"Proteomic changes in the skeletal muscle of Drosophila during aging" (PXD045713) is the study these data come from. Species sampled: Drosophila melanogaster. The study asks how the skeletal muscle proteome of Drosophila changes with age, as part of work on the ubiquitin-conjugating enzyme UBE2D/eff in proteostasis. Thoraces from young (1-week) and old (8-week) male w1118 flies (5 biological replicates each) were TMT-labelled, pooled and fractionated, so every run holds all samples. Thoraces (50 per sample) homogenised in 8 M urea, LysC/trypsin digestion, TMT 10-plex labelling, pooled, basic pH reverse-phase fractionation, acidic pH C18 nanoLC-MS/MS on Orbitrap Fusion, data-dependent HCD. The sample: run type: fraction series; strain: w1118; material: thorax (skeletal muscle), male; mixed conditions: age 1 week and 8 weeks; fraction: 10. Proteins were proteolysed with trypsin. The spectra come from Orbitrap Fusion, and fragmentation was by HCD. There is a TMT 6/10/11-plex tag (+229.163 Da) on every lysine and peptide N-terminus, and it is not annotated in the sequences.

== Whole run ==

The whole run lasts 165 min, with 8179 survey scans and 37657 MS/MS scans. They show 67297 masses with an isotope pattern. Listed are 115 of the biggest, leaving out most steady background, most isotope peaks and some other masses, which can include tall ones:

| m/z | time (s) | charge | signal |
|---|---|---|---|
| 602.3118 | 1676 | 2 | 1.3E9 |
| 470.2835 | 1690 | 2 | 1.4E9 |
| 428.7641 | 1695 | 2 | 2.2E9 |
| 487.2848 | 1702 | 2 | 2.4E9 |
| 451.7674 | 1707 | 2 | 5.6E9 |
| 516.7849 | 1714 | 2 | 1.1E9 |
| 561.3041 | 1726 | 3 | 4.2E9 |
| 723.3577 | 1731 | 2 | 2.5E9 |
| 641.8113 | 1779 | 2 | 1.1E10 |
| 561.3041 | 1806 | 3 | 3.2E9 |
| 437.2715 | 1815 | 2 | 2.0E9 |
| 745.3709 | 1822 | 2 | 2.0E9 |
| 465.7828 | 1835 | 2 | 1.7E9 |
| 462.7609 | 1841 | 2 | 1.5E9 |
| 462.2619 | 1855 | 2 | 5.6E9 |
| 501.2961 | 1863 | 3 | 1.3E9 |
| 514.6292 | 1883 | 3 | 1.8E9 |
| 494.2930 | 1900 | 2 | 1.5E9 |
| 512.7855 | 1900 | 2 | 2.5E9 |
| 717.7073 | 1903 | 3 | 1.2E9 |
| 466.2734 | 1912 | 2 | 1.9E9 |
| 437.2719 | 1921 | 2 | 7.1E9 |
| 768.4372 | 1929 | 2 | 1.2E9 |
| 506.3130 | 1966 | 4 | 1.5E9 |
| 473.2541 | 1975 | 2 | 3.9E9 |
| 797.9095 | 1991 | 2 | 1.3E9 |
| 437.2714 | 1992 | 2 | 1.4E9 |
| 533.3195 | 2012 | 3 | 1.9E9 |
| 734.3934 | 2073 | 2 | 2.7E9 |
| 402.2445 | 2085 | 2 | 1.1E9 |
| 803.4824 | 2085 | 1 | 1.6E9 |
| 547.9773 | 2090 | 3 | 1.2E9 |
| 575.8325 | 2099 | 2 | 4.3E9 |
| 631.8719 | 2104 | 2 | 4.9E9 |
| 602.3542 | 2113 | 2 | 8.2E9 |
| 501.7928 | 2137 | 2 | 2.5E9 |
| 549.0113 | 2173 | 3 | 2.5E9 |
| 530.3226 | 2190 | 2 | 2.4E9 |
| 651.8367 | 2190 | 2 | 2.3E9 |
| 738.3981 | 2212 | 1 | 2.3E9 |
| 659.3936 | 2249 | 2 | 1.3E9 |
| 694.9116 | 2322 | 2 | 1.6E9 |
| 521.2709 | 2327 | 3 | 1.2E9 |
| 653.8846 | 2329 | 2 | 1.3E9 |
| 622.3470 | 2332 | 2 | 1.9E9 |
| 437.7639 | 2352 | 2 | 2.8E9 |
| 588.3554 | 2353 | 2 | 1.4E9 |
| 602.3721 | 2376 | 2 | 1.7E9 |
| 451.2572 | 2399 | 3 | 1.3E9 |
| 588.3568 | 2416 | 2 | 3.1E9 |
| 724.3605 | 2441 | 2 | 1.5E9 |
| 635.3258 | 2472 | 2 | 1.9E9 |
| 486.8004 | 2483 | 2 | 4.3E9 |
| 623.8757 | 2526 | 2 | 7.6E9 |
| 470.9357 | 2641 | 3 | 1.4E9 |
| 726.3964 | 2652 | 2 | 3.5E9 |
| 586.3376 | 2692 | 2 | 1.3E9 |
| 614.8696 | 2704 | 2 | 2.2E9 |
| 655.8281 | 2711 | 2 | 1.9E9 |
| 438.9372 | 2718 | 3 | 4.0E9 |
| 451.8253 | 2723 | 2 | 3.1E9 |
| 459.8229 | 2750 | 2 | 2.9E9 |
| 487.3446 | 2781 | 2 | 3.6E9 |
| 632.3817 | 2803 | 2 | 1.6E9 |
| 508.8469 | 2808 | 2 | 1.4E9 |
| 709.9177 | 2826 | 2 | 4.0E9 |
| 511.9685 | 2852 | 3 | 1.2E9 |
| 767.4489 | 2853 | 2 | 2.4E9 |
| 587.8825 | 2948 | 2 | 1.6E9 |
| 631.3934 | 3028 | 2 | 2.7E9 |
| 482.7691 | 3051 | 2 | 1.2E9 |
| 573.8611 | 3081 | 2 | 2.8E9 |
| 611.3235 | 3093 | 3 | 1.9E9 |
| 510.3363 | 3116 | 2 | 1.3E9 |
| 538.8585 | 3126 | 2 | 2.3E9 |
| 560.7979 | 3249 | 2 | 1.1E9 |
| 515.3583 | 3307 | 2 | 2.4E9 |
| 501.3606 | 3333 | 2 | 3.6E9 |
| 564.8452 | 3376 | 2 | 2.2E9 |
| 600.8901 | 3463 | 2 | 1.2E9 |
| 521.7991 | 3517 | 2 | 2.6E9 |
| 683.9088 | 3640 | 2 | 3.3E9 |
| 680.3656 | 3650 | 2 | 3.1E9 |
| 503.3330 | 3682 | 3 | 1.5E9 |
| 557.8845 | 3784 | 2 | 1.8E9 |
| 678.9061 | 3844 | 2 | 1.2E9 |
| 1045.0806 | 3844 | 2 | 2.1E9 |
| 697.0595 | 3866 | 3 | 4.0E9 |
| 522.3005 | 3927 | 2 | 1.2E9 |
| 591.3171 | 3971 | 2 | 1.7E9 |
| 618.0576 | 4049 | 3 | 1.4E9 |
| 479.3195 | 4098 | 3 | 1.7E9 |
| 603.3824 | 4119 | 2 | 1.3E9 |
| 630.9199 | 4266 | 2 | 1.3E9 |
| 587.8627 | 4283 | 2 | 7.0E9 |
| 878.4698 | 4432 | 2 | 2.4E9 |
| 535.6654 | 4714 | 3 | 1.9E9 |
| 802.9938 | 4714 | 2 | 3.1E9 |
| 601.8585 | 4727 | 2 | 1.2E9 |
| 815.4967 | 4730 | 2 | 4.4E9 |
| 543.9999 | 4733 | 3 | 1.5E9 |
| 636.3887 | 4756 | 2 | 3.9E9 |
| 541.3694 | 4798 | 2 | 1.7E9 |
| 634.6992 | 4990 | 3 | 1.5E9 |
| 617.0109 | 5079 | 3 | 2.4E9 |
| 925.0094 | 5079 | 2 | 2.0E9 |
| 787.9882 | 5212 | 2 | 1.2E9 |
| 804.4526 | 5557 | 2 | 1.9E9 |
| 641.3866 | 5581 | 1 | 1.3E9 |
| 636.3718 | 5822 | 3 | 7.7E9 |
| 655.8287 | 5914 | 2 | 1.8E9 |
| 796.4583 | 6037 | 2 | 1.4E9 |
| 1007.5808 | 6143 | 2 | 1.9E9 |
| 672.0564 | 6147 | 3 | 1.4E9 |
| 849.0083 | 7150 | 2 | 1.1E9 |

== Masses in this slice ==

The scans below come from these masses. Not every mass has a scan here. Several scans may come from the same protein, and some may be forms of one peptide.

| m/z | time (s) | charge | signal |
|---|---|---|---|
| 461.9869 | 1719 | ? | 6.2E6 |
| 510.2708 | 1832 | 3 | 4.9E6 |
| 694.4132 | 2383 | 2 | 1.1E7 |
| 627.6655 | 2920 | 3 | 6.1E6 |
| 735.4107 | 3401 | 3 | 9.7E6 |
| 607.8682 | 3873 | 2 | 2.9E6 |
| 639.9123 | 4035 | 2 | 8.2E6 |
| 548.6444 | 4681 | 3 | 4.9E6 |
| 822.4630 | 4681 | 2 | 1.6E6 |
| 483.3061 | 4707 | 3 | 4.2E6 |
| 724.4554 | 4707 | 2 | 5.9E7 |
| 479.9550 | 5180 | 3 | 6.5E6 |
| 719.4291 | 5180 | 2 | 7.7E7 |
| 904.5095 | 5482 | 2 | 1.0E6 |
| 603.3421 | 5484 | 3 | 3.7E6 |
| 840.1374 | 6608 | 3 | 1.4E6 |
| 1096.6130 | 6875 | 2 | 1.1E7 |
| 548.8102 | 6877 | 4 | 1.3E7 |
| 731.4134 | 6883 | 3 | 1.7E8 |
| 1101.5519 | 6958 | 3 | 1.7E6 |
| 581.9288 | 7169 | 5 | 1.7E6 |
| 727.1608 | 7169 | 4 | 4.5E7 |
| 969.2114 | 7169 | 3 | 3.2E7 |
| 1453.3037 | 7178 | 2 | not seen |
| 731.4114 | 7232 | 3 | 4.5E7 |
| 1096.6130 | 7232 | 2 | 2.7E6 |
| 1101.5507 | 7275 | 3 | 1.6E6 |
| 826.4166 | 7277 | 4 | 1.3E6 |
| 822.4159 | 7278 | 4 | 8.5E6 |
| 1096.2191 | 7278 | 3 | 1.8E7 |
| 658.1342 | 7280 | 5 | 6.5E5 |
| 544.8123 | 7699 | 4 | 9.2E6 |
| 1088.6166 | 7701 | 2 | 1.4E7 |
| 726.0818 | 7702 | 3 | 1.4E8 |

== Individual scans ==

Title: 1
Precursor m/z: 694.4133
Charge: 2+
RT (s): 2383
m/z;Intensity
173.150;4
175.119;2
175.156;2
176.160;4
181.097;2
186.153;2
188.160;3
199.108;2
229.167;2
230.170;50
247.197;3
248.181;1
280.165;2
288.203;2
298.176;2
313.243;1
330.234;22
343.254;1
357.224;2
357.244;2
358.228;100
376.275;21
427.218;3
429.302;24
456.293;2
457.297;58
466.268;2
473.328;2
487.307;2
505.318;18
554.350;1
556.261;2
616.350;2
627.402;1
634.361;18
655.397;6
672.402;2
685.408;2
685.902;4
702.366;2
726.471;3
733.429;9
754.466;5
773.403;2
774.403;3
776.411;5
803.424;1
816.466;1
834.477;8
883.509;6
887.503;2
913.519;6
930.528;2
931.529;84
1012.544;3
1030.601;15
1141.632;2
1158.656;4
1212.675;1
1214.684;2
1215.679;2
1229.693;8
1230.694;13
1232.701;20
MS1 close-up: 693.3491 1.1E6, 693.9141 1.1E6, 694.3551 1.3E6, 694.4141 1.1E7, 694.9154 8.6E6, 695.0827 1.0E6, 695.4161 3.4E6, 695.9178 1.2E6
Peak identities: 376.275 y1 +K, 505.318 y2 +E, 634.361 y3 +E, 733.429 y4 +V, 834.477 y5 +T, 931.529 y6 +P, 466.268 y6²⁺, 1030.601 y7 +V, 358.228 b1 +Q, 457.297 b2 +V, 554.350 b3 +P, 655.397 b4 +T, 754.466 b5 +V, 883.509 b6 +E, 1012.544 b7 +E, 487.307 y2-H2O, 616.350 y3-H2O, 816.466 y5-H2O, 913.519 y6-H2O, 330.234 a1, 429.302 a2, 627.402 a4, 726.471 a5, 685.408 p-H2O²⁺, 685.902 p-NH3²⁺, 181.097 int. PT-H2O, 199.108 int. PT, 280.165 int. VPT-H2O, 298.176 int. VPT, 427.218 int. PTVE, 556.261 int. PTVEE, 230.170 cleaved tag
Leading candidate: QVPTVEEK
How sure: 99%
From: GH05406p (mRpS30, Q9VXP3)

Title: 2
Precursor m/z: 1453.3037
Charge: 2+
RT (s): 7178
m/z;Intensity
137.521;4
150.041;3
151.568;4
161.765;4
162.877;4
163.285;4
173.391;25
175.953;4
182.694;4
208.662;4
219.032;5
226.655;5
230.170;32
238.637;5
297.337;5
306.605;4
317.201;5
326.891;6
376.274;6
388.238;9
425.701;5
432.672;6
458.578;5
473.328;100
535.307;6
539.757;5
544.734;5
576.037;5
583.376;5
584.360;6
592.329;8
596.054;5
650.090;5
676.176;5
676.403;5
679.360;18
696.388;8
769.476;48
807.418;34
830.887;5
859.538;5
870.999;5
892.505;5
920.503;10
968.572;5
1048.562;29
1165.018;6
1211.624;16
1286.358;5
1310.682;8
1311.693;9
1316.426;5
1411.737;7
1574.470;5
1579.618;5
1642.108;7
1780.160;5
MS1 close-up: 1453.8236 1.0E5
Peak identities: 376.274 y1 +K, 473.328 y2 +P, 769.476 y5 +PAQ, 968.572 y7 +AQ, 317.201 b1 +S, 388.238 b2 +A, 535.307 b3 +F, 592.329 b4 +G, 679.360 b5 +S, 807.418 b6 +Q, 920.503 b7 +L, 1048.562 b8 +Q, 1211.624 b9 +Y, 1310.682 b10 +V, 1411.737 b11 +T, 583.376 y3-H2O, 584.360 y3-NH3, 892.505 a7, 230.170 cleaved tag, 1311.693 b10+i
Leading candidate: SAFGSQLQYVTLATQIAQPAQPK
How sure: 90%
From: Adenylyl cyclase-associated protein (capt, Q9VPX6)

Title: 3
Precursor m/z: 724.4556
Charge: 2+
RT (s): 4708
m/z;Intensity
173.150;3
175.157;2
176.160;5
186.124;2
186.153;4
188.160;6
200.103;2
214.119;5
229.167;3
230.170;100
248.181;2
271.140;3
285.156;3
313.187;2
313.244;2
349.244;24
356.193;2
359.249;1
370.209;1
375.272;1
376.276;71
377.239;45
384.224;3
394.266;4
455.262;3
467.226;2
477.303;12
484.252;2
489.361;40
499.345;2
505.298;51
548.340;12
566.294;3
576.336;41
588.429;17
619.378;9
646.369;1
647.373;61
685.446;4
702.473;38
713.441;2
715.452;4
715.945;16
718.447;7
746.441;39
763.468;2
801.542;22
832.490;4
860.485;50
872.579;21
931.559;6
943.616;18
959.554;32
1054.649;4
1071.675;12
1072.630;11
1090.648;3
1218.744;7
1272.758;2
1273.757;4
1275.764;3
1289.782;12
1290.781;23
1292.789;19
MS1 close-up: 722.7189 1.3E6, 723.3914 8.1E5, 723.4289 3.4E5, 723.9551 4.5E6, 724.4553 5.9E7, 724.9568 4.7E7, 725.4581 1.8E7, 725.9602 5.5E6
Peak identities: 376.276 y1 +K, 489.361 y2 +I, 588.429 y3 +V, 702.473 y4 +N, 801.542 y5 +V, 872.579 y6 +A, 943.616 y7 +A, 1071.675 y8 +Q, 377.239 b1 +F, 505.298 b2 +Q, 576.336 b3 +A, 647.373 b4 +A, 746.441 b5 +V, 860.485 b6 +N, 959.554 b7 +V, 1072.630 b8 +I, 359.249 y1-NH3, 685.446 y4-NH3, 1054.649 y8-NH3, 349.244 a1, 477.303 a2, 548.340 a3, 619.378 a4, 718.447 a5, 832.490 a6, 931.559 a7, 715.452 p-H2O²⁺, 715.945 p-NH3²⁺, 186.124 int. VN-CO, 200.103 int. QA, 214.119 int. VN, 271.140 int. QAA, 285.156 int. AVN, 313.187 int. VNV, 356.193 int. AAVN, 370.209 int. QAAV, 384.224 int. AVNV, 230.170 cleaved tag
Leading candidate: FQAAVNVIK
How sure: 99%
From: LD25952p (Acbp7, Q9VQI6)

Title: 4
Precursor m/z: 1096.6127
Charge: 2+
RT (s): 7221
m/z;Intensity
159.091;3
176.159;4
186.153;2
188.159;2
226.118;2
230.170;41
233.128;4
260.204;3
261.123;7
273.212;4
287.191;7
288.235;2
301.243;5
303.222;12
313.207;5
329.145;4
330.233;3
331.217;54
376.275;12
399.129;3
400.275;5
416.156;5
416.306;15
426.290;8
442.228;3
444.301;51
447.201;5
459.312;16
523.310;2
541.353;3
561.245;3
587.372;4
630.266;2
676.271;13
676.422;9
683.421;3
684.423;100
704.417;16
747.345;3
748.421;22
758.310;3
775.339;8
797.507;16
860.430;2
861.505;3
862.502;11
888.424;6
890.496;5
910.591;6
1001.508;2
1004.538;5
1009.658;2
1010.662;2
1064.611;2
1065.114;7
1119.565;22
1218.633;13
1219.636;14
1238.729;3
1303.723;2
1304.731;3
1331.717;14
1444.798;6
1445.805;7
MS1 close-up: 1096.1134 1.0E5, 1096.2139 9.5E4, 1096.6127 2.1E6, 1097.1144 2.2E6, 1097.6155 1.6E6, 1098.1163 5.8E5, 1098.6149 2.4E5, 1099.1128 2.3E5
Peak identities: 376.275 y1 +K, 523.310 y2 +M[Oxidation], 748.421 y4 +PQ, 861.505 y5 +I, 331.217 b1 +T, 444.301 b2 +L, 541.353 b3 +P, 704.417 b4 +Y, 890.496 b5 +W, 1004.538 b6 +N, 1119.565 b7 +D, 1218.633 b8 +V, 1331.717 b9 +I, 1444.798 b10 +I, 459.312 y2-CH4SO, 587.372 y3-CH4SO, 684.423 y4-CH4SO, 797.507 y5-CH4SO, 910.591 y6-CH4SO, 1009.658 y7-CH4SO, 1238.729 y9-CH4SO, 426.290 b2-H2O, 303.222 a1, 416.306 a2, 676.422 a4, 862.502 a5, 1303.723 a9, 1064.611 p-CH4SO²⁺, 226.118 int. PQ, 233.128 int. PY-CO, 261.123 int. PY, 329.145 int. NDV, 416.156 int. WND, 442.228 int. NDVI, 447.201 int. PYW, 561.245 int. PYWN, 676.271 int. PYWND, 775.339 int. PYWNDV, 159.091 imm. W, 230.170 cleaved tag, 1010.662 y7-CH4SO+i, 1219.636 b8+i, 1304.731 a9+i, 1445.805 b10+i
Leading candidate: TLPYWNDVIIPQM[Oxidation]K
How sure: 99%
From: Phosphoglycerate mutase (Pglym78, A5XD83)

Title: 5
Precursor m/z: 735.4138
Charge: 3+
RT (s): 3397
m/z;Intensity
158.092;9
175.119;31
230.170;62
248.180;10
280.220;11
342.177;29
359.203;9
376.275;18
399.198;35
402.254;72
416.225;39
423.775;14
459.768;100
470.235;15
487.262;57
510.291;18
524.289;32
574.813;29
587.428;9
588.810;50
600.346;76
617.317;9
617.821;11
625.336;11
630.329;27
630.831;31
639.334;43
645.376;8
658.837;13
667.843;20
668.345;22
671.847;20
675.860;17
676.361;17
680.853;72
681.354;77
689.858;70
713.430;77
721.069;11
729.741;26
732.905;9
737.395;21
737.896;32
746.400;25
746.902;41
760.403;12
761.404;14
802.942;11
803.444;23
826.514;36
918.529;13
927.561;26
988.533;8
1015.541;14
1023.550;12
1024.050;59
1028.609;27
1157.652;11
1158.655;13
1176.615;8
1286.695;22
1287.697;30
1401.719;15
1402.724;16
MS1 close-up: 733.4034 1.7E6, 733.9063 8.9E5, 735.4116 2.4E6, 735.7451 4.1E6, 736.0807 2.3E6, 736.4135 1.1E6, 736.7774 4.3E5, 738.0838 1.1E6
Peak identities: 175.119 y1 +R, 359.203 y3 +PS, 416.225 y4 +G, 487.262 y5 +A, 600.346 y6 +L, 713.430 y7 +I, 826.514 y8 +I, 927.561 y9 +T, 1028.609 y10 +T, 1157.652 y11 +E, 1286.695 y12 +E, 1401.719 y13 +D, 587.428 b1 +K, 402.254 b3²⁺ +TD, 918.529 b4 +D, 459.768 b4²⁺, 524.289 b5²⁺ +E, 1176.615 b6 +E, 588.810 b6²⁺, 639.334 b7²⁺ +T, 689.858 b8²⁺ +T, 746.400 b9²⁺ +I, 802.942 b10²⁺ +I, 158.092 y1-NH3, 342.177 y3-NH3, 399.198 y4-NH3, 470.235 y5-NH3, 630.329 b7-H2O²⁺, 680.853 b8-H2O²⁺, 737.395 b9-H2O²⁺, 729.741 p-NH3³⁺, 230.170 cleaved tag, 630.831 b7-H2O²⁺+i, 681.354 b8-H2O²⁺+i, 737.896 b9-H2O²⁺+i, 746.902 b9²⁺+i, 1158.655 y11+i, 1287.697 y12+i, 1402.724 y13+i
Leading candidate: KTDDEETTIILAGPSR
How sure: 99%
From: Ribosome quality control complex subunit NEMF homolog (Clbn, Q9VBX1)

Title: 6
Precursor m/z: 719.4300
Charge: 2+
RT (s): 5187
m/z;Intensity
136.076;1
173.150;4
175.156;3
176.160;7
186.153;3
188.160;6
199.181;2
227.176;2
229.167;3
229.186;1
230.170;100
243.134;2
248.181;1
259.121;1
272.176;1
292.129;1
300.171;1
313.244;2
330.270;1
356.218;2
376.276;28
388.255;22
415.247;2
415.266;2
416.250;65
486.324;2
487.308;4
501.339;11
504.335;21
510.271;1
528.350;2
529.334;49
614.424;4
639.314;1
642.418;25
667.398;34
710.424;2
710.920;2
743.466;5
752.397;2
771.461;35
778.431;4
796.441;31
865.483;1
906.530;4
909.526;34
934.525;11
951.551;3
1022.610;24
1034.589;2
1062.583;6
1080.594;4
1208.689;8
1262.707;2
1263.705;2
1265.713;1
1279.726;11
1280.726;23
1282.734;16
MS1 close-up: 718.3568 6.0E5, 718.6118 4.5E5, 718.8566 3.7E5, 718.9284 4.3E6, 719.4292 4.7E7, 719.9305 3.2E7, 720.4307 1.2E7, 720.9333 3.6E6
Peak identities: 376.276 y1 +K, 504.335 y2 +Q, 667.398 y3 +Y, 796.441 y4 +E, 909.526 y5 +I, 1022.610 y6 +I, 416.250 b1 +W, 529.334 b2 +I, 642.418 b3 +I, 771.461 b4 +E, 934.525 b5 +Y, 1062.583 b6 +Q, 486.324 y2-H2O, 487.308 y2-NH3, 778.431 y4-H2O, 388.255 a1, 501.339 a2, 614.424 a3, 743.466 a4, 906.530 a5, 1034.589 a6, 710.424 p-H2O²⁺, 710.920 p-NH3²⁺, 199.181 int. II-CO, 227.176 int. II, 243.134 int. IE, 292.129 int. YQ, 356.218 int. IIE, 136.076 imm. Y, 230.170 cleaved tag
Leading candidate: WIIEYQK
How sure: 99%
From: Adenylyl cyclase-associated protein (capt, Q9VPX6)

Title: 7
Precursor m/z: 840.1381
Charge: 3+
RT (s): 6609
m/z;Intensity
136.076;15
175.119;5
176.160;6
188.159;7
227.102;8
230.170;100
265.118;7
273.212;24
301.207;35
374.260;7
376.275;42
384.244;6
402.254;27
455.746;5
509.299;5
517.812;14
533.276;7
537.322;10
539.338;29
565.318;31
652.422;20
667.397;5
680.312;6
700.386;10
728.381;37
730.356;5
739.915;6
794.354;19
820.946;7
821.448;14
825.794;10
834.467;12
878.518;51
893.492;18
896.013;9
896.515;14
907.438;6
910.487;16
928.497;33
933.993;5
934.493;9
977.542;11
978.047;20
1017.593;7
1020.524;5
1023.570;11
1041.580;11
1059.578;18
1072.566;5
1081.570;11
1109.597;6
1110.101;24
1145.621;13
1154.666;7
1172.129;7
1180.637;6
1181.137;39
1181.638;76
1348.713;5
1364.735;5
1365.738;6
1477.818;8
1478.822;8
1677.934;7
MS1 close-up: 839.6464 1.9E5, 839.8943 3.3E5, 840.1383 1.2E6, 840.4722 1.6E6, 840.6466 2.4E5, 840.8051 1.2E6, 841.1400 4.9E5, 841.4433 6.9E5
Peak identities: 376.275 y1 +K, 539.338 y2 +Y, 652.422 y3 +L, 878.518 y5 +PE, 517.812 y6²⁺ +R, 1364.735 y9 +NSE, 1477.818 y10 +L, 1677.934 y12 +SI, 896.013 y13²⁺ +L, 977.542 y14²⁺ +Y, 1109.597 y16²⁺ +TY, 301.207 b1 +A, 402.254 b2 +T, 565.318 b3 +Y, 728.381 b4 +Y, 928.497 b6 +LS, 1041.580 b7 +I, 1154.666 b8 +L, 820.946 b12²⁺, 933.993 b14²⁺ +PE, 1017.593 y6-NH3, 509.299 y6-NH3²⁺, 384.244 b2-H2O, 910.487 b6-H2O, 1023.570 b7-H2O, 273.212 a1, 374.260 a2, 537.322 a3, 700.386 a4, 834.467 p-NH3³⁺, 227.102 int. PE, 265.118 int. TY, 136.076 imm. Y, 230.170 cleaved tag, 896.515 y13²⁺+i, 934.493 b14²⁺+i, 978.047 y14²⁺+i, 1365.738 y9+i, 1478.822 y10+i
Leading candidate: ATYYLSILNSERPELYK
How sure: 99%
From: Coatomer subunit gamma (gammaCOP, Q8I0G5)

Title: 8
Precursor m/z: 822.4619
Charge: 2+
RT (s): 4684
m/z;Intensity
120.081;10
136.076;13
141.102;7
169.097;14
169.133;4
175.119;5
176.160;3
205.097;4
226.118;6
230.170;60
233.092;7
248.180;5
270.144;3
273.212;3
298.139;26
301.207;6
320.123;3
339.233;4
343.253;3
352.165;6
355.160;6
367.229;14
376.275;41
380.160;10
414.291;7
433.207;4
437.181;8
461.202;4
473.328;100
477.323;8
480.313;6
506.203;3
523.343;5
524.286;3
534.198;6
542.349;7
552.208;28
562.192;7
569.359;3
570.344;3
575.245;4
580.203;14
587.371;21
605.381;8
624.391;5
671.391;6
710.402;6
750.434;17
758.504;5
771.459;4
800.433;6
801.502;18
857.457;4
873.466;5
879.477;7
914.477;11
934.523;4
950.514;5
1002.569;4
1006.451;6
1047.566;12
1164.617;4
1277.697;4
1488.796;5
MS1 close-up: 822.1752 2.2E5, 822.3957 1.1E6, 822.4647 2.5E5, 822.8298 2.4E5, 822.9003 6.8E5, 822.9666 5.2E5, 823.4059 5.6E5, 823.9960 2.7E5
Peak identities: 376.275 y1 +K, 523.343 y2 +F, 624.391 y3 +T, 771.459 y4 +F, 934.523 y5 +Y, 1164.617 y7 +TE, 1277.697 y8 +L, 367.229 b1 +H, 480.313 b2 +L, 710.402 b4 +TE, 873.466 b5 +Y, 339.233 a1, 120.081 imm. F, 136.076 imm. Y, 230.170 cleaved tag
Leading candidate: HLTEYFTFK
How sure: 99%
From: Serine/threonine-protein phosphatase 2B catalytic subunit 1 (CanA1, P48456) (or a close relative)

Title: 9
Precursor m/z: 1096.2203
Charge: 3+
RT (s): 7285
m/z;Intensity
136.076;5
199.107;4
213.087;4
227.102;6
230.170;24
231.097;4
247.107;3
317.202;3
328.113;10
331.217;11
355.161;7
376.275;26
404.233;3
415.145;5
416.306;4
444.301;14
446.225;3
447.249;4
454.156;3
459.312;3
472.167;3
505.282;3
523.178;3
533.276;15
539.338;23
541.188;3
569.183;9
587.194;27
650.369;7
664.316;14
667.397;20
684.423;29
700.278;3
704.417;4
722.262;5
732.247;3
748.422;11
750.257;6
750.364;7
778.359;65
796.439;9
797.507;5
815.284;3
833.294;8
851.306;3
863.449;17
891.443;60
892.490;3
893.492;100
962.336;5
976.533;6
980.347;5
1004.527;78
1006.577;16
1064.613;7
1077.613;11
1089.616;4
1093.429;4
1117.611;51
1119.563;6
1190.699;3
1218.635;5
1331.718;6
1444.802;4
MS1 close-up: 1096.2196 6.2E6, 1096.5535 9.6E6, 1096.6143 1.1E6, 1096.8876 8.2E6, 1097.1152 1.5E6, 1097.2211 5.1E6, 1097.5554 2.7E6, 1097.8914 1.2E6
Peak identities: 376.275 y1 +K, 539.338 y2 +Y, 667.397 y3 +Q, 796.439 y4 +E, 893.492 y5 +P, 447.249 y5²⁺, 1006.577 y6 +L, 1077.613 y7 +A, 1190.699 y8 +L, 317.202 b1 +S, 404.233 b2 +S, 533.276 b3 +E, 664.316 b4 +M, 778.359 b5 +N, 891.443 b6 +I, 1004.527 b7 +L, 1117.611 b8 +L, 650.369 y3-NH3, 505.282 a3, 750.364 a5, 863.449 a6, 976.533 a7, 1089.616 a8, 199.107 int. PE-CO, 213.087 int. PD, 227.102 int. PE, 231.097 int. TE, 328.113 int. PDD, 355.161 int. PEQ, 415.145 int. PDDS, 472.167 int. PDDSG, 587.194 int. PDDSGD, 136.076 imm. Y, 230.170 cleaved tag
Leading candidate: SSEMNILLPDDSGDYTELALPEQYK
How sure: 99%
From: Adenylyl cyclase-associated protein (capt, Q9VPX6)
Probably co-isolated: TLPYWNDVIIPQM[Oxidation]K, charge 2, m/z 1096.61; its peaks: 444.301 b2, 704.417 b4, 748.422 y4, 1119.563 b7, 1218.635 b8, 1331.718 b9, 1444.802 b10

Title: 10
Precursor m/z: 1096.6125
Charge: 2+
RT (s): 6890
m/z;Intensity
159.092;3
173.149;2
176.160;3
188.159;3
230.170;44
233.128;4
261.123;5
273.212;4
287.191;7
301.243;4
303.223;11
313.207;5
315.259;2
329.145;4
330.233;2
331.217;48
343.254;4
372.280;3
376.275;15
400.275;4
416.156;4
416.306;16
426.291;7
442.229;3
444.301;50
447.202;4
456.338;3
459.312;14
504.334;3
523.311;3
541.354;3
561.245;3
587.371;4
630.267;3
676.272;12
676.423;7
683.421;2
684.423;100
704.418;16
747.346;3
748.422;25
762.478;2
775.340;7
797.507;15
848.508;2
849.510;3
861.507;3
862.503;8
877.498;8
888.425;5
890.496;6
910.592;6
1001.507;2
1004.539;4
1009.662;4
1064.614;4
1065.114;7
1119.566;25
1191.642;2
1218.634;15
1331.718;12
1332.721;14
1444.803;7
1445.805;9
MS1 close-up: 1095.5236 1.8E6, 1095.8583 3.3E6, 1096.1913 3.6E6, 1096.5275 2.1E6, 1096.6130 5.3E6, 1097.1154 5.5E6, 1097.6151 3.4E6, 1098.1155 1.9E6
The same precursor as scan 4, but 6 min earlier. The peaks in common include that scan's b7, b8, b9, b10, y1, y2, y4 and y5.
Peak identities: 376.275 y1 +K, 523.311 y2 +M[Oxidation], 748.422 y4 +PQ, 861.507 y5 +I, 331.217 b1 +T, 444.301 b2 +L, 541.354 b3 +P, 704.418 b4 +Y, 890.496 b5 +W, 1004.539 b6 +N, 1119.566 b7 +D, 1218.634 b8 +V, 1331.718 b9 +I, 1444.803 b10 +I, 459.312 y2-CH4SO, 587.371 y3-CH4SO, 684.423 y4-CH4SO, 797.507 y5-CH4SO, 910.592 y6-CH4SO, 1009.662 y7-CH4SO, 426.291 b2-H2O, 303.223 a1, 416.306 a2, 676.423 a4, 862.503 a5, 1064.614 p-CH4SO²⁺, 233.128 int. PY-CO, 261.123 int. PY, 329.145 int. NDV, 416.156 int. WND, 442.229 int. NDVI, 447.202 int. PYW, 561.245 int. PYWN, 676.272 int. PYWND, 775.340 int. PYWNDV, 159.092 imm. W, 230.170 cleaved tag, 1065.114 p-CH4SO²⁺+i, 1332.721 b9+i, 1445.805 b10+i
Leading candidate: TLPYWNDVIIPQM[Oxidation]K
How sure: 99%
From: Phosphoglycerate mutase (Pglym78, A5XD83)

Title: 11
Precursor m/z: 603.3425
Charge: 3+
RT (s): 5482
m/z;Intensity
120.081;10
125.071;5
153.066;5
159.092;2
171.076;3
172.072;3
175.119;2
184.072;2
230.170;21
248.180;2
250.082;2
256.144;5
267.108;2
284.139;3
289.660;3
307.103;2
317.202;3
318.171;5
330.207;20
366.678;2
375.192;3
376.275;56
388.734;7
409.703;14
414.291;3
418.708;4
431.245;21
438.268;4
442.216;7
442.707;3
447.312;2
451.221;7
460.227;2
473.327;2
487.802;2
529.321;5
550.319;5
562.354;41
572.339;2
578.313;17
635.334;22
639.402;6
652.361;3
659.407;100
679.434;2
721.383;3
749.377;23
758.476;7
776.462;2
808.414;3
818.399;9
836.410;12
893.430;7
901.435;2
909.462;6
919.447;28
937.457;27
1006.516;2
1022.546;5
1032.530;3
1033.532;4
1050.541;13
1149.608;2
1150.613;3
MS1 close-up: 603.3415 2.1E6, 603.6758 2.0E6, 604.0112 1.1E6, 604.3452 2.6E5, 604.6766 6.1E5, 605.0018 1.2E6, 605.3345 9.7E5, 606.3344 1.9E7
Peak identities: 376.275 y1 +K, 562.354 y2 +W, 659.407 y3 +P, 330.207 y3²⁺, 758.476 y4 +V, 317.202 b1 +S, 431.245 b2 +N, 578.313 b3 +F, 635.334 b4 +G, 749.377 b5 +N, 836.410 b6 +S, 937.457 b7 +T, 1050.541 b8 +L, 1149.608 b9 +V, 818.399 b6-H2O, 919.447 b7-H2O, 1032.530 b8-H2O, 550.319 a3, 721.383 a5, 808.414 a6, 909.462 a7, 1022.546 a8, 172.072 int. GN, 256.144 int. PW-CO, 284.139 int. PW, 120.081 imm. F, 159.092 imm. W, 230.170 cleaved tag, 1150.613 b9+i
Leading candidate: SNFGNSTLVPWK
How sure: 99%
From: E3 ubiquitin-protein ligase CBL (Cbl, Q9VSK2)

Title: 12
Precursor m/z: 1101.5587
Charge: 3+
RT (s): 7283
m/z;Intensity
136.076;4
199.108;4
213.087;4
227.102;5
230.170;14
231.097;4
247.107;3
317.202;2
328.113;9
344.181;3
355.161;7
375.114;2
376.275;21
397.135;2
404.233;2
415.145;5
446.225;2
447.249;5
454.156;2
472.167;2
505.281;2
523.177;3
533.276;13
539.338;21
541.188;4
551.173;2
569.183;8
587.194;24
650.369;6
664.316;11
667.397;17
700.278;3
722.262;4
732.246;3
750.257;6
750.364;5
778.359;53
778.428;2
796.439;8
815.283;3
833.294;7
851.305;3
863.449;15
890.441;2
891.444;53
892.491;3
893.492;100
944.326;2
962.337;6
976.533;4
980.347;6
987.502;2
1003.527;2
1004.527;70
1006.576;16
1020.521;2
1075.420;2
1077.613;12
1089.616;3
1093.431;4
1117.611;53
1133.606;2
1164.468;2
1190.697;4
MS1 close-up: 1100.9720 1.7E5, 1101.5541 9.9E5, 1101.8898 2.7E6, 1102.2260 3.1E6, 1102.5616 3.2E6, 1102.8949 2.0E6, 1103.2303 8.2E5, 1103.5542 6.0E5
Compared with scan 9, the neutral mass is about 16.02 Da heavier. Shared peaks include scan 9's y2, y3, y4, y5, y5²⁺, y6, y7 and y8.
Peak identities: 376.275 y1 +K, 539.338 y2 +Y, 667.397 y3 +Q, 796.439 y4 +E, 893.492 y5 +P, 447.249 y5²⁺, 1006.576 y6 +L, 1077.613 y7 +A, 1190.697 y8 +L, 317.202 b1 +S, 404.233 b2 +S, 533.276 b3 +E, 664.316 b4 +M, 778.359 b5 +N, 891.444 b6 +I, 1004.527 b7 +L, 1117.611 b8 +L, 650.369 y3-NH3, 778.428 y4-H2O, 987.502 b7-NH3, 505.281 a3, 750.364 a5, 863.449 a6, 976.533 a7, 1089.616 a8, 199.108 int. PE-CO, 213.087 int. TE-H2O, 227.102 int. PE, 231.097 int. TE, 344.181 int. TEL, 355.161 int. PEQ, 375.114 int. DDSG, 136.076 imm. Y, 230.170 cleaved tag
Leading candidate: SSEMNILLP[Oxidation]DDSGDYTELALPEQYK
How sure: 90%
From: Adenylyl cyclase-associated protein (capt, Q9VPX6)

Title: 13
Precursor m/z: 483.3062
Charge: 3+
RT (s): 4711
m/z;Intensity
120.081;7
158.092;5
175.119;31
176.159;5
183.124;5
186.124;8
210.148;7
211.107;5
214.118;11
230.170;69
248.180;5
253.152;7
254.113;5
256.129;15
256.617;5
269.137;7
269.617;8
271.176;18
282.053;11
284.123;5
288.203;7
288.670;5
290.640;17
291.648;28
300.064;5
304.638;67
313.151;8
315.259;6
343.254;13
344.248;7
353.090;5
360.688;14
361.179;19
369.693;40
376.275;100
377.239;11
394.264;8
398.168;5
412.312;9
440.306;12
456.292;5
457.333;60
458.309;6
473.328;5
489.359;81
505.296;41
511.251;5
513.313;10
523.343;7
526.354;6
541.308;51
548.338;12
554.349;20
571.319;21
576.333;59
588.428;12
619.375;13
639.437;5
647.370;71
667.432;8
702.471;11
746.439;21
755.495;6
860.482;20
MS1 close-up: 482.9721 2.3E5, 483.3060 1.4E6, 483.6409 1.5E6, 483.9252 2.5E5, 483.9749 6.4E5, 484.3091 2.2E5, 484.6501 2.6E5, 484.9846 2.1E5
The same neutral mass as scan 3, in a different charge state and at about the same time. Recurring here: that scan's b3, b4, b5, b6, y1, y2, y3 and y4.
Peak identities: 376.275 y1 +K, 489.359 y2 +I, 588.428 y3 +V, 702.471 y4 +N, 377.239 b1 +F, 505.296 b2 +Q, 576.333 b3 +A, 647.370 b4 +A, 746.439 b5 +V, 860.482 b6 +N, 548.338 a3, 619.375 a4, 120.081 imm. F, 230.170 cleaved tag
Leading candidate: FQAAVNVIK
How sure: 99%
From: LD25952p (Acbp7, Q9VQI6)

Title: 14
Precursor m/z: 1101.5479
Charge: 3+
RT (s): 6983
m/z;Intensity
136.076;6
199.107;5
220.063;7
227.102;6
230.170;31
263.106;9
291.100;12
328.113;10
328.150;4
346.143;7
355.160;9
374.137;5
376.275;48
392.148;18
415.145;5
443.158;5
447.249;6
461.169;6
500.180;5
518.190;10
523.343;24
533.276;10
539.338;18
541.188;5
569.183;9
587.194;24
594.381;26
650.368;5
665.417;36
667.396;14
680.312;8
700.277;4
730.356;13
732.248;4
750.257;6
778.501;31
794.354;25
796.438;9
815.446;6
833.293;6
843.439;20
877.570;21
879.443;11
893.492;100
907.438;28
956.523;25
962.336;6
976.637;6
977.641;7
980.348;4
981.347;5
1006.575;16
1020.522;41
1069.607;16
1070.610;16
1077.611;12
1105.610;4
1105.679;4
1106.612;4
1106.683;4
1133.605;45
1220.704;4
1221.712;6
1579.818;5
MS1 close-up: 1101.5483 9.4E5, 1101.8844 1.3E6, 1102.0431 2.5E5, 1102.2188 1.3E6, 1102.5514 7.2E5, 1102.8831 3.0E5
Same precursor as scan 12, but 5 min earlier. A modification may sit on another residue here, which would move the fragments between the two sites. The peaks in common include scan 12's y1, y2, y3, y4, y5, y5²⁺, y6 and y7.
Peak identities: 376.275 y1 +K, 539.338 y2 +Y, 667.396 y3 +Q, 796.438 y4 +E, 893.492 y5 +P, 447.249 y5²⁺, 1006.575 y6 +L, 1077.611 y7 +A, 533.276 b3 +SSE, 680.312 b4 +M[Oxidation], 794.354 b5 +N, 907.438 b6 +I, 1020.522 b7 +L, 1133.605 b8 +L, 650.368 y3-NH3, 730.356 b5-CH4SO, 843.439 b6-CH4SO, 956.523 b7-CH4SO, 1069.607 b8-CH4SO, 879.443 a6, 1105.610 a8, 199.107 int. PE-CO, 227.102 int. PE, 328.113 int. PDD, 355.160 int. PEQ, 415.145 int. PDDS, 587.194 int. PDDSGD, 136.076 imm. Y, 230.170 cleaved tag, 1070.610 b8-CH4SO+i, 1106.612 a8+i
Leading candidate: SSEM[Oxidation]NILLPDDSGDYTELALPEQYK
How sure: 99%
From: Adenylyl cyclase-associated protein (capt, Q9VPX6)

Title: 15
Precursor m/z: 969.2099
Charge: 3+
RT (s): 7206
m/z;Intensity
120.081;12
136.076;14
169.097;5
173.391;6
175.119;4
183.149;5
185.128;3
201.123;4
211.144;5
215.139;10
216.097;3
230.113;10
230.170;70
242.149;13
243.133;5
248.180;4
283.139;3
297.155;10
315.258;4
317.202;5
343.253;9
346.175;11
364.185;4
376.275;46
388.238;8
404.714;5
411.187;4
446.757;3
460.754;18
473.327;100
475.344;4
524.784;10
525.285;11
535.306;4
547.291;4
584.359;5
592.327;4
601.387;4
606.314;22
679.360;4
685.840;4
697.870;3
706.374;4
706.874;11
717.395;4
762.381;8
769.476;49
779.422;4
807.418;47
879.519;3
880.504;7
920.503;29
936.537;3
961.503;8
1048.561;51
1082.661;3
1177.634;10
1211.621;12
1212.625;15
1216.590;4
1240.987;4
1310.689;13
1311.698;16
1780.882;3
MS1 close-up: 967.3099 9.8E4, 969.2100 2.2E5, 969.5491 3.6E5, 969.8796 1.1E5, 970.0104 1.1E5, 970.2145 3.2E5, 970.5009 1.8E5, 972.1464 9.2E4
The same neutral mass as scan 2, in a different charge state and at about the same time. Recurring here: that scan's b6, b7, b8, b9, b10, y1, y2 and y5.
Peak identities: 376.275 y1 +K, 473.327 y2 +P, 601.387 y3 +Q, 769.476 y5 +PA, 317.202 b1 +S, 388.238 b2 +A, 535.306 b3 +F, 592.327 b4 +G, 679.360 b5 +S, 807.418 b6 +Q, 920.503 b7 +L, 1048.561 b8 +Q, 1211.621 b9 +Y, 1310.689 b10 +V, 584.359 y3-NH3, 880.504 y6-NH3, 779.422 a6, 169.097 int. PA, 185.128 int. LA, 201.123 int. VT, 215.139 int. TL, 216.097 int. SQ, 230.113 int. TQ, 242.149 int. QL, 297.155 int. AQP, 346.175 int. YVT-H2O, 364.185 int. YVT, 120.081 imm. F, 136.076 imm. Y, 230.170 cleaved tag, 1212.625 b9+i, 1311.698 b10+i
Leading candidate: SAFGSQLQYVTLATQIAQPAQPK
How sure: 99%
From: Adenylyl cyclase-associated protein (capt, Q9VPX6)

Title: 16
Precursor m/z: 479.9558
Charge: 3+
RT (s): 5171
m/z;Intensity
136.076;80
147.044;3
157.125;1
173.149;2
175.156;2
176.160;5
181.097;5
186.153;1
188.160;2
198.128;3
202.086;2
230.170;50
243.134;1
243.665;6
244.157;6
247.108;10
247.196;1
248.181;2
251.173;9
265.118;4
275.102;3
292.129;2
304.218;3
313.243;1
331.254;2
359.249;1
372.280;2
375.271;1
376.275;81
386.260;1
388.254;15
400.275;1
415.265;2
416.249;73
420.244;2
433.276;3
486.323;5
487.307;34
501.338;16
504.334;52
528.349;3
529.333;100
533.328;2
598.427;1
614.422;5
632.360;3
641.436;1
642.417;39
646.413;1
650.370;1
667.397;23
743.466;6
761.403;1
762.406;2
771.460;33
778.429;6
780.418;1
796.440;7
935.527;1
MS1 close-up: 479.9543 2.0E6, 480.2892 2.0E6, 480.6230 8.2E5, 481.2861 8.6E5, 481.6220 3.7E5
The same neutral mass as scan 6, at another charge and at about the same time. Recurring here: scan 6's b1, b2, b3, b4, y1, y2, y3 and y4.
Peak identities: 376.275 y1 +K, 504.334 y2 +Q, 667.397 y3 +Y, 796.440 y4 +E, 416.249 b1 +W, 529.333 b2 +I, 642.417 b3 +I, 771.460 b4 +E, 359.249 y1-NH3, 486.323 y2-H2O, 487.307 y2-NH3, 244.157 y2-NH3²⁺, 650.370 y3-NH3, 778.429 y4-H2O, 388.254 a1, 501.338 a2, 614.422 a3, 743.466 a4, 243.134 int. IE, 292.129 int. YQ, 136.076 imm. Y, 230.170 cleaved tag
Leading candidate: WIIEYQK
How sure: 99%
From: Adenylyl cyclase-associated protein (capt, Q9VPX6)

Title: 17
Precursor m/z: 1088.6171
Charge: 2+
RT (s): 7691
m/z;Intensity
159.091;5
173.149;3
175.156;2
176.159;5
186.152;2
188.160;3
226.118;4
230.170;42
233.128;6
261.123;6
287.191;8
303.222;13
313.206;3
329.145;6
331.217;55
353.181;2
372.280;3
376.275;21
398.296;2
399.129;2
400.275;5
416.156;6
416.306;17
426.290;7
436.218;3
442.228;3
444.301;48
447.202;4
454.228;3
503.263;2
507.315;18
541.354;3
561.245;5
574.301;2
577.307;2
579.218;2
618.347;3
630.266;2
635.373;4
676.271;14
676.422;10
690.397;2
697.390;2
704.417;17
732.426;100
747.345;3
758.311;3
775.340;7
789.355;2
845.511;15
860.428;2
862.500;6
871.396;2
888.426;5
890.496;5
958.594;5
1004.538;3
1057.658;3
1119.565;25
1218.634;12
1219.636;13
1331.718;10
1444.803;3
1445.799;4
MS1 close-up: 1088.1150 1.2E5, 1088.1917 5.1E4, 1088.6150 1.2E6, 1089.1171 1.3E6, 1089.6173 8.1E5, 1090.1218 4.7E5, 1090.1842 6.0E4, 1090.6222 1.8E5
Relative to scan 10, this peptide measures about 15.99 Da lighter. Recurring here: that scan's b4, b5, b6, b7, b8, b9, b10 and y1. Moved by the same mass: scan 10's y2 to 507.315, y4 to 732.426, y5 to 845.511.
Peak identities: 376.275 y1 +K, 507.315 y2 +M, 635.373 y3 +Q, 732.426 y4 +P, 845.511 y5 +I, 958.594 y6 +I, 1057.658 y7 +V, 331.217 b1 +T, 444.301 b2 +L, 541.354 b3 +P, 704.417 b4 +Y, 890.496 b5 +W, 1004.538 b6 +N, 1119.565 b7 +D, 1218.634 b8 +V, 1331.718 b9 +I, 1444.803 b10 +I, 618.347 y3-NH3, 426.290 b2-H2O, 303.222 a1, 416.306 a2, 676.422 a4, 862.500 a5, 226.118 int. PQ, 233.128 int. PY-CO, 261.123 int. PY, 329.145 int. NDV, 416.156 int. WND, 442.228 int. NDVI, 447.202 int. PYW, 561.245 int. PYWN, 579.218 int. YWND, 676.271 int. PYWND, 775.340 int. PYWNDV, 159.091 imm. W, 230.170 cleaved tag, 1219.636 b8+i, 1445.799 b10+i
Leading candidate: TLPYWNDVIIPQMK
How sure: 99%
From: Phosphoglycerate mutase (Pglym78, A5XD83)

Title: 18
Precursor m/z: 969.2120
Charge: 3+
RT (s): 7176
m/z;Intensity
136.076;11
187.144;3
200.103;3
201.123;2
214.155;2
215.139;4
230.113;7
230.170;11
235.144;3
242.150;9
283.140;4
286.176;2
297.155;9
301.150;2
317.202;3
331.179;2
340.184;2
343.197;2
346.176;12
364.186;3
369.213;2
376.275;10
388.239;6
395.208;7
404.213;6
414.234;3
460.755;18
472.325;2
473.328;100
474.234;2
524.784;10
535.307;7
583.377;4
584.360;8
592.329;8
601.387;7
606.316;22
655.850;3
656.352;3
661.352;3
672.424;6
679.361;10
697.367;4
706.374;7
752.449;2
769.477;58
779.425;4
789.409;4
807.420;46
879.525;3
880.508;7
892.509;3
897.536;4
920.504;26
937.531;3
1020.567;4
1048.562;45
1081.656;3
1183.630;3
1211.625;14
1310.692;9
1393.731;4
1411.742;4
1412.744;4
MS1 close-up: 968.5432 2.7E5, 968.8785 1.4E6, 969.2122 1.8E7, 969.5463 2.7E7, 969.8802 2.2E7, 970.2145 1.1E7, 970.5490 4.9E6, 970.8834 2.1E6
The same precursor as scan 15 and at about the same time. Recurring here: that scan's b7, b8, b9, b10, y1, y2, y3 and y5.
Peak identities: 376.275 y1 +K, 473.328 y2 +P, 601.387 y3 +Q, 672.424 y4 +A, 769.477 y5 +P, 897.536 y6 +Q, 1081.656 y8 +IA, 317.202 b1 +S, 388.239 b2 +A, 535.307 b3 +F, 592.329 b4 +G, 679.361 b5 +S, 807.420 b6 +Q, 920.504 b7 +L, 1048.562 b8 +Q, 1211.625 b9 +Y, 1310.692 b10 +V, 1411.742 b11 +T, 583.377 y3-H2O, 584.360 y3-NH3, 752.449 y5-NH3, 880.508 y6-NH3, 661.352 b5-H2O, 789.409 b6-H2O, 1393.731 b11-H2O, 779.425 a6, 892.509 a7, 1020.567 a8, 1183.630 a9, 187.144 int. TL-CO, 200.103 int. AQ, 201.123 int. VT, 214.155 int. QL-CO, 215.139 int. TL, 230.113 int. TQ, 242.150 int. QL, 283.140 int. ATQ-H2O, 286.176 int. TLA, 297.155 int. AQP, 301.150 int. ATQ, 343.197 int. TQI, 346.176 int. YVT-H2O, 364.186 int. YVT, 414.234 int. LATQ, 136.076 imm. Y, 230.170 cleaved tag, 1412.744 b11+i
Leading candidate: SAFGSQLQYVTLATQIAQPAQPK
How sure: 99%
From: Adenylyl cyclase-associated protein (capt, Q9VPX6)

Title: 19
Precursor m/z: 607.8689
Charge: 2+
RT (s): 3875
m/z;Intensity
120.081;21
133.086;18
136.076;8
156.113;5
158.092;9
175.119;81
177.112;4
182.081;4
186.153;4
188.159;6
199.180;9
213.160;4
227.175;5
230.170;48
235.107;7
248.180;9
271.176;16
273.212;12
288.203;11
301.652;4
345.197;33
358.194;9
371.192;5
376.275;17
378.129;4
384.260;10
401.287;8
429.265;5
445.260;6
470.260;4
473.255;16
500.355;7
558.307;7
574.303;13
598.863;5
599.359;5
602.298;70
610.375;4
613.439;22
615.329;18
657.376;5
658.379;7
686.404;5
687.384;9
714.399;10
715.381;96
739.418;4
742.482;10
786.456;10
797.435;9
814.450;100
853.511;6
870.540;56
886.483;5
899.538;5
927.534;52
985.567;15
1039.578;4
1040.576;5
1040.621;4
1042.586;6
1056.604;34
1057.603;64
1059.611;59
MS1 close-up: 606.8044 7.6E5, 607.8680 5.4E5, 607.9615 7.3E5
Peak identities: 175.119 y1 +R, 288.203 y2 +I, 401.287 y3 +L, 500.355 y4 +V, 613.439 y5 +L, 742.482 y6 +E, 870.540 y7 +Q, 345.197 b1 +D, 473.255 b2 +Q, 602.298 b3 +E, 715.381 b4 +L, 814.450 b5 +V, 927.534 b6 +L, 1040.621 b7 +I, 158.092 y1-NH3, 271.176 y2-NH3, 384.260 y3-NH3, 853.511 y7-NH3, 445.260 a2, 574.303 a3, 687.384 a4, 786.456 a5, 899.538 a6, 598.863 p-H2O²⁺, 599.359 p-NH3²⁺, 199.180 int. LI-CO, 213.160 int. LV, 227.175 int. LI, 371.192 int. QEL, 470.260 int. QELV, 230.170 cleaved tag
Leading candidate: DQELVLIR
How sure: 99%
From: PCI domain-containing protein 2 homolog (PCID2, Q9VTL1)

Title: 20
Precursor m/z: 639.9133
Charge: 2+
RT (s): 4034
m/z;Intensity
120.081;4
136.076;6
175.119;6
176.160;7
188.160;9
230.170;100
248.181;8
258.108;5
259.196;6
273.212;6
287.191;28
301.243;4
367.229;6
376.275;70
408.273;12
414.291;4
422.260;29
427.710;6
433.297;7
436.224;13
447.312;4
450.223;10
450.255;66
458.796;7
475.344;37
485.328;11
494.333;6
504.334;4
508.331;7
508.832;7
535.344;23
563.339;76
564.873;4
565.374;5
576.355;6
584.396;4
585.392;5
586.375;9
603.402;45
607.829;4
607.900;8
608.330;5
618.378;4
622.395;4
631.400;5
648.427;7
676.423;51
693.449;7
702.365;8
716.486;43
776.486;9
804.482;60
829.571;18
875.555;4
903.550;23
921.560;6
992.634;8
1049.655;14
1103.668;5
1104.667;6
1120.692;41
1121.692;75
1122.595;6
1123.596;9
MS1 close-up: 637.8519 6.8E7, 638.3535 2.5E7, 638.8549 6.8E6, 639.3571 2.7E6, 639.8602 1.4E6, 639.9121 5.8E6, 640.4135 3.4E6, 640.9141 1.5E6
Peak identities: 376.275 y1 +K, 475.344 y2 +V, 603.402 y3 +Q, 716.486 y4 +I, 829.571 y5 +I, 992.634 y6 +Y, 287.191 b1 +G, 450.255 b2 +Y, 563.339 b3 +I, 676.423 b4 +I, 804.482 b5 +Q, 903.550 b6 +V, 585.392 y3-H2O, 586.375 y3-NH3, 259.196 a1, 422.260 a2, 535.344 a3, 648.427 a4, 776.486 a5, 875.555 a6, 631.400 p-NH3²⁺, 136.076 imm. Y, 230.170 cleaved tag
Leading candidate: GYIIQVK
How sure: 99%
From: Ribosome quality control complex subunit NEMF homolog (Clbn, Q9VBX1)

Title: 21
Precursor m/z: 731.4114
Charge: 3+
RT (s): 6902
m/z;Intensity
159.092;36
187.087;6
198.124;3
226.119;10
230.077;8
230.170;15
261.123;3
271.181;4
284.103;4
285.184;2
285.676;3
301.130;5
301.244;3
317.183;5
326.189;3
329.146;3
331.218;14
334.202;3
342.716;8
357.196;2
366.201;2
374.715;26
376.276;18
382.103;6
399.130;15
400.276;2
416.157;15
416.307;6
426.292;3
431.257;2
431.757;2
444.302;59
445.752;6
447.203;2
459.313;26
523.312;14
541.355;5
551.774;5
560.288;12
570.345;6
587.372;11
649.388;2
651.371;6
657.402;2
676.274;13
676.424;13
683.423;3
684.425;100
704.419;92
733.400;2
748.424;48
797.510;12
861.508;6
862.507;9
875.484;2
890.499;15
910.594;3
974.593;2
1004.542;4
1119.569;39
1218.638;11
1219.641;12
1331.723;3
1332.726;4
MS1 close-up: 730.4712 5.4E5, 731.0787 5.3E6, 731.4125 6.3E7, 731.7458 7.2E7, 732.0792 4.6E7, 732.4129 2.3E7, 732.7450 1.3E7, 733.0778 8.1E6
Same neutral mass as scan 4, in a different charge state, but 5 min earlier. The peaks in common include scan 4's b6, b7, b8, b9, y1, y2, y4 and y5.
Peak identities: 376.276 y1 +K, 523.312 y2 +M[Oxidation], 651.371 y3 +Q, 326.189 y3²⁺, 748.424 y4 +P, 374.715 y4²⁺, 861.508 y5 +I, 431.257 y5²⁺, 974.593 y6 +I, 331.218 b1 +T, 444.302 b2 +L, 541.355 b3 +P, 704.419 b4 +Y, 890.499 b5 +W, 1004.542 b6 +N, 1119.569 b7 +D, 1218.638 b8 +V, 1331.723 b9 +I, 459.313 y2-CH4SO, 587.372 y3-CH4SO, 684.425 y4-CH4SO, 342.716 y4-CH4SO²⁺, 366.201 y4-NH3²⁺, 797.510 y5-CH4SO, 910.594 y6-CH4SO, 426.292 b2-H2O, 416.307 a2, 676.424 a4, 862.507 a5, 198.124 int. PQ-CO, 226.119 int. PQ, 230.077 int. ND, 261.123 int. PY, 301.130 int. WN, 329.146 int. NDV, 416.157 int. WND, 447.203 int. PYW, 560.288 int. LPYW, 676.274 int. PYWND, 159.092 imm. W, 230.170 cleaved tag, 431.757 y5²⁺+i, 1219.641 b8+i, 1332.726 b9+i
Leading candidate: TLPYWNDVIIPQM[Oxidation]K
How sure: 99%
From: Phosphoglycerate mutase (Pglym78, A5XD83)

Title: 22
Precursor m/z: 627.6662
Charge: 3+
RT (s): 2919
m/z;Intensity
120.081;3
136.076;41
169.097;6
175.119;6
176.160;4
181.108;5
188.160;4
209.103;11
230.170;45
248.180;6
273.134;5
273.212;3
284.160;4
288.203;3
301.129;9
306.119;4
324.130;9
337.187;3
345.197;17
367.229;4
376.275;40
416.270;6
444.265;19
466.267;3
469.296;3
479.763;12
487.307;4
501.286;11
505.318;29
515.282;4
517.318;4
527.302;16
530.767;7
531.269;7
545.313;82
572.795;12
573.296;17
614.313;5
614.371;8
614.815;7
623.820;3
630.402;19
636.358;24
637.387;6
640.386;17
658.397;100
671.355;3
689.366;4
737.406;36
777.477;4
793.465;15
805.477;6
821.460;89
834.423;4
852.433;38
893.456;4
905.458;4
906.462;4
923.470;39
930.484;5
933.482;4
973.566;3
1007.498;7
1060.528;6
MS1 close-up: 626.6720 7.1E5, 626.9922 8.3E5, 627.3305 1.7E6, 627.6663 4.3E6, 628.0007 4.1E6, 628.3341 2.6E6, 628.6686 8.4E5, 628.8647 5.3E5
Peak identities: 376.275 y1 +K, 505.318 y2 +E, 636.358 y3 +M, 737.406 y4 +T, 852.433 y5 +D, 923.470 y6 +A, 1060.528 y7 +H, 530.767 y7²⁺, 345.197 b1 +D, 444.265 b2 +V, 545.313 b3 +T, 658.397 b4 +I, 821.460 b5 +Y, 479.763 b6²⁺ +H, 515.282 b7²⁺ +A, 572.795 b8²⁺ +D, 487.307 y2-H2O, 834.423 y5-H2O, 905.458 y6-H2O, 527.302 b3-H2O, 640.386 b4-H2O, 614.313 b9-H2O²⁺, 416.270 a2, 517.318 a3, 630.402 a4, 793.465 a5, 181.108 int. HA-CO, 209.103 int. HA, 273.134 int. YH-CO, 301.129 int. YH, 324.130 int. HAD, 136.076 imm. Y, 230.170 cleaved tag, 531.269 y7²⁺+i, 573.296 b8²⁺+i, 614.815 b9-H2O²⁺+i, 906.462 y6-H2O+i
Leading candidate: DVTIYHADTMEK
How sure: 99%
From: Larval serum protein 1 alpha chain (Lsp1alpha, P11995)

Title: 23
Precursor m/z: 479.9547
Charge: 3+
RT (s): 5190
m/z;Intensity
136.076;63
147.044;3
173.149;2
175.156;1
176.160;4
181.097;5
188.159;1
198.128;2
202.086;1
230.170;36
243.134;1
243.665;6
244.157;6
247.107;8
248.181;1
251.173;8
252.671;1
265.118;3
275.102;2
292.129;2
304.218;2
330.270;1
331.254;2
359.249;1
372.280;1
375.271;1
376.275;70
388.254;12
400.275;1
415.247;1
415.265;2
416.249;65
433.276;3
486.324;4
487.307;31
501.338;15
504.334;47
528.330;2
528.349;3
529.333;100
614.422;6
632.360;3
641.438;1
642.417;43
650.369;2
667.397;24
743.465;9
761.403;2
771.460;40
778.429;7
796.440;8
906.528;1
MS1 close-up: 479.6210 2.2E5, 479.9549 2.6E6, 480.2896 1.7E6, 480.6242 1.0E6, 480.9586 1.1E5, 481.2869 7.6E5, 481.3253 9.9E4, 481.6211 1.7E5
Same neutral mass as scan 6, at another charge and at about the same time. Recurring here: that scan's b1, b2, b3, b4, y1, y2, y3 and y4.
Peak identities: 376.275 y1 +K, 504.334 y2 +Q, 252.671 y2²⁺, 667.397 y3 +Y, 796.440 y4 +E, 416.249 b1 +W, 529.333 b2 +I, 642.417 b3 +I, 771.460 b4 +E, 359.249 y1-NH3, 486.324 y2-H2O, 487.307 y2-NH3, 244.157 y2-NH3²⁺, 650.369 y3-NH3, 778.429 y4-H2O, 388.254 a1, 501.338 a2, 614.422 a3, 743.465 a4, 243.134 int. IE, 292.129 int. YQ, 136.076 imm. Y, 230.170 cleaved tag
Leading candidate: WIIEYQK
How sure: 99%
From: Adenylyl cyclase-associated protein (capt, Q9VPX6)

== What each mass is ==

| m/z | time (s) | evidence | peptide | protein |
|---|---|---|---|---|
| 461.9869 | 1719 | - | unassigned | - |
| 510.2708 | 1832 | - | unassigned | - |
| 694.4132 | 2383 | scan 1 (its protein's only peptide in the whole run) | QVPTVEEK | mRpS30 (rests on one peptide) |
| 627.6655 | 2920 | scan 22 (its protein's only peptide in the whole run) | DVTIYHADTMEK | Lsp1alpha (rests on one peptide) |
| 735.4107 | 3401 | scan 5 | KTDDEETTIILAGPSR | Clbn |
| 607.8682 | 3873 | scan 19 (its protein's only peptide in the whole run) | DQELVLIR | PCID2 (rests on one peptide) |
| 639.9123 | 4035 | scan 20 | GYIIQVK | Clbn |
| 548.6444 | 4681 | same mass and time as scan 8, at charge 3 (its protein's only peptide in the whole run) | HLTEYFTFK | CanA1 (or a close relative) (rests on one peptide) |
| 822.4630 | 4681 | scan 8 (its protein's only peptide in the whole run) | HLTEYFTFK | CanA1 (or a close relative) (rests on one peptide) |
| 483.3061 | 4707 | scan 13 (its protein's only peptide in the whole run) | FQAAVNVIK | Acbp7 (rests on one peptide) |
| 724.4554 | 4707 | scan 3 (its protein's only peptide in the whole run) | FQAAVNVIK | Acbp7 (rests on one peptide) |
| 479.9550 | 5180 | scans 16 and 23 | WIIEYQK | capt |
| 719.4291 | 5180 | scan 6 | WIIEYQK | capt |
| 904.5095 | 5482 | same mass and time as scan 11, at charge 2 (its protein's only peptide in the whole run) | SNFGNSTLVPWK | Cbl (rests on one peptide) |
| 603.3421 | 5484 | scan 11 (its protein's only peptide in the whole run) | SNFGNSTLVPWK | Cbl (rests on one peptide) |
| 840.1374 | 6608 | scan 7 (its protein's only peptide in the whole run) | ATYYLSILNSERPELYK | gammaCOP (rests on one peptide) |
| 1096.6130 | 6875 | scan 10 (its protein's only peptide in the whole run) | TLPYWNDVIIPQM[Oxidation]K | Pglym78 (rests on one peptide) |
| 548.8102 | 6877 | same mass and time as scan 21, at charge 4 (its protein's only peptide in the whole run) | TLPYWNDVIIPQM[Oxidation]K | Pglym78 (rests on one peptide) |
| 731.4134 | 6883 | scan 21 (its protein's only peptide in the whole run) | TLPYWNDVIIPQM[Oxidation]K | Pglym78 (rests on one peptide) |
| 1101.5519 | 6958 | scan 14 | SSEM[Oxidation]NILLPDDSGDYTELALPEQYK | capt |
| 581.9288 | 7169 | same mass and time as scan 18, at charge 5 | SAFGSQLQYVTLATQIAQPAQPK | capt |
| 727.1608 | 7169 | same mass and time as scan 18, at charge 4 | SAFGSQLQYVTLATQIAQPAQPK | capt |
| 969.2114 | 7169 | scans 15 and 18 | SAFGSQLQYVTLATQIAQPAQPK | capt |
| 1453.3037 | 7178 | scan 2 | SAFGSQLQYVTLATQIAQPAQPK | capt |
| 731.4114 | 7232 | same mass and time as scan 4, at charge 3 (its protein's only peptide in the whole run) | TLPYWNDVIIPQM[Oxidation]K | Pglym78 (rests on one peptide) |
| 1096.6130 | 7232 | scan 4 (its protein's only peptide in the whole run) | TLPYWNDVIIPQM[Oxidation]K | Pglym78 (rests on one peptide) |
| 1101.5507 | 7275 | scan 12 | SSEMNILLP[Oxidation]DDSGDYTELALPEQYK | capt |
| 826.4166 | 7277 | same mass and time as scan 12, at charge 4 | SSEMNILLP[Oxidation]DDSGDYTELALPEQYK | capt |
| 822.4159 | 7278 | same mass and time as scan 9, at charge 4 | SSEMNILLPDDSGDYTELALPEQYK | capt |
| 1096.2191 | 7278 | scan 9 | SSEMNILLPDDSGDYTELALPEQYK | capt |
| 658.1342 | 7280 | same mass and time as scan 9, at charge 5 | SSEMNILLPDDSGDYTELALPEQYK | capt |
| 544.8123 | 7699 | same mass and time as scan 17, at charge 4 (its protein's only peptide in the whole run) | TLPYWNDVIIPQMK | Pglym78 (rests on one peptide) |
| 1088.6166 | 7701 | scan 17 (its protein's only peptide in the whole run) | TLPYWNDVIIPQMK | Pglym78 (rests on one peptide) |
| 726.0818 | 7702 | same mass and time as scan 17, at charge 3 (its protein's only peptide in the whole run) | TLPYWNDVIIPQMK | Pglym78 (rests on one peptide) |

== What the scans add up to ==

- Scans 2, 6, 9, 12, 14, 15, 16, 18 and 23: 3 peptides of Adenylyl cyclase-associated protein (capt, Q9VPX6). These scans cover residues 396-418, 637-643 and 742-766 of its 783 residues.
- Scans 5 and 20: 2 peptides of Ribosome quality control complex subunit NEMF homolog (Clbn, Q9VBX1). These scans cover residues 278-284 and 759-774 of its 992 residues.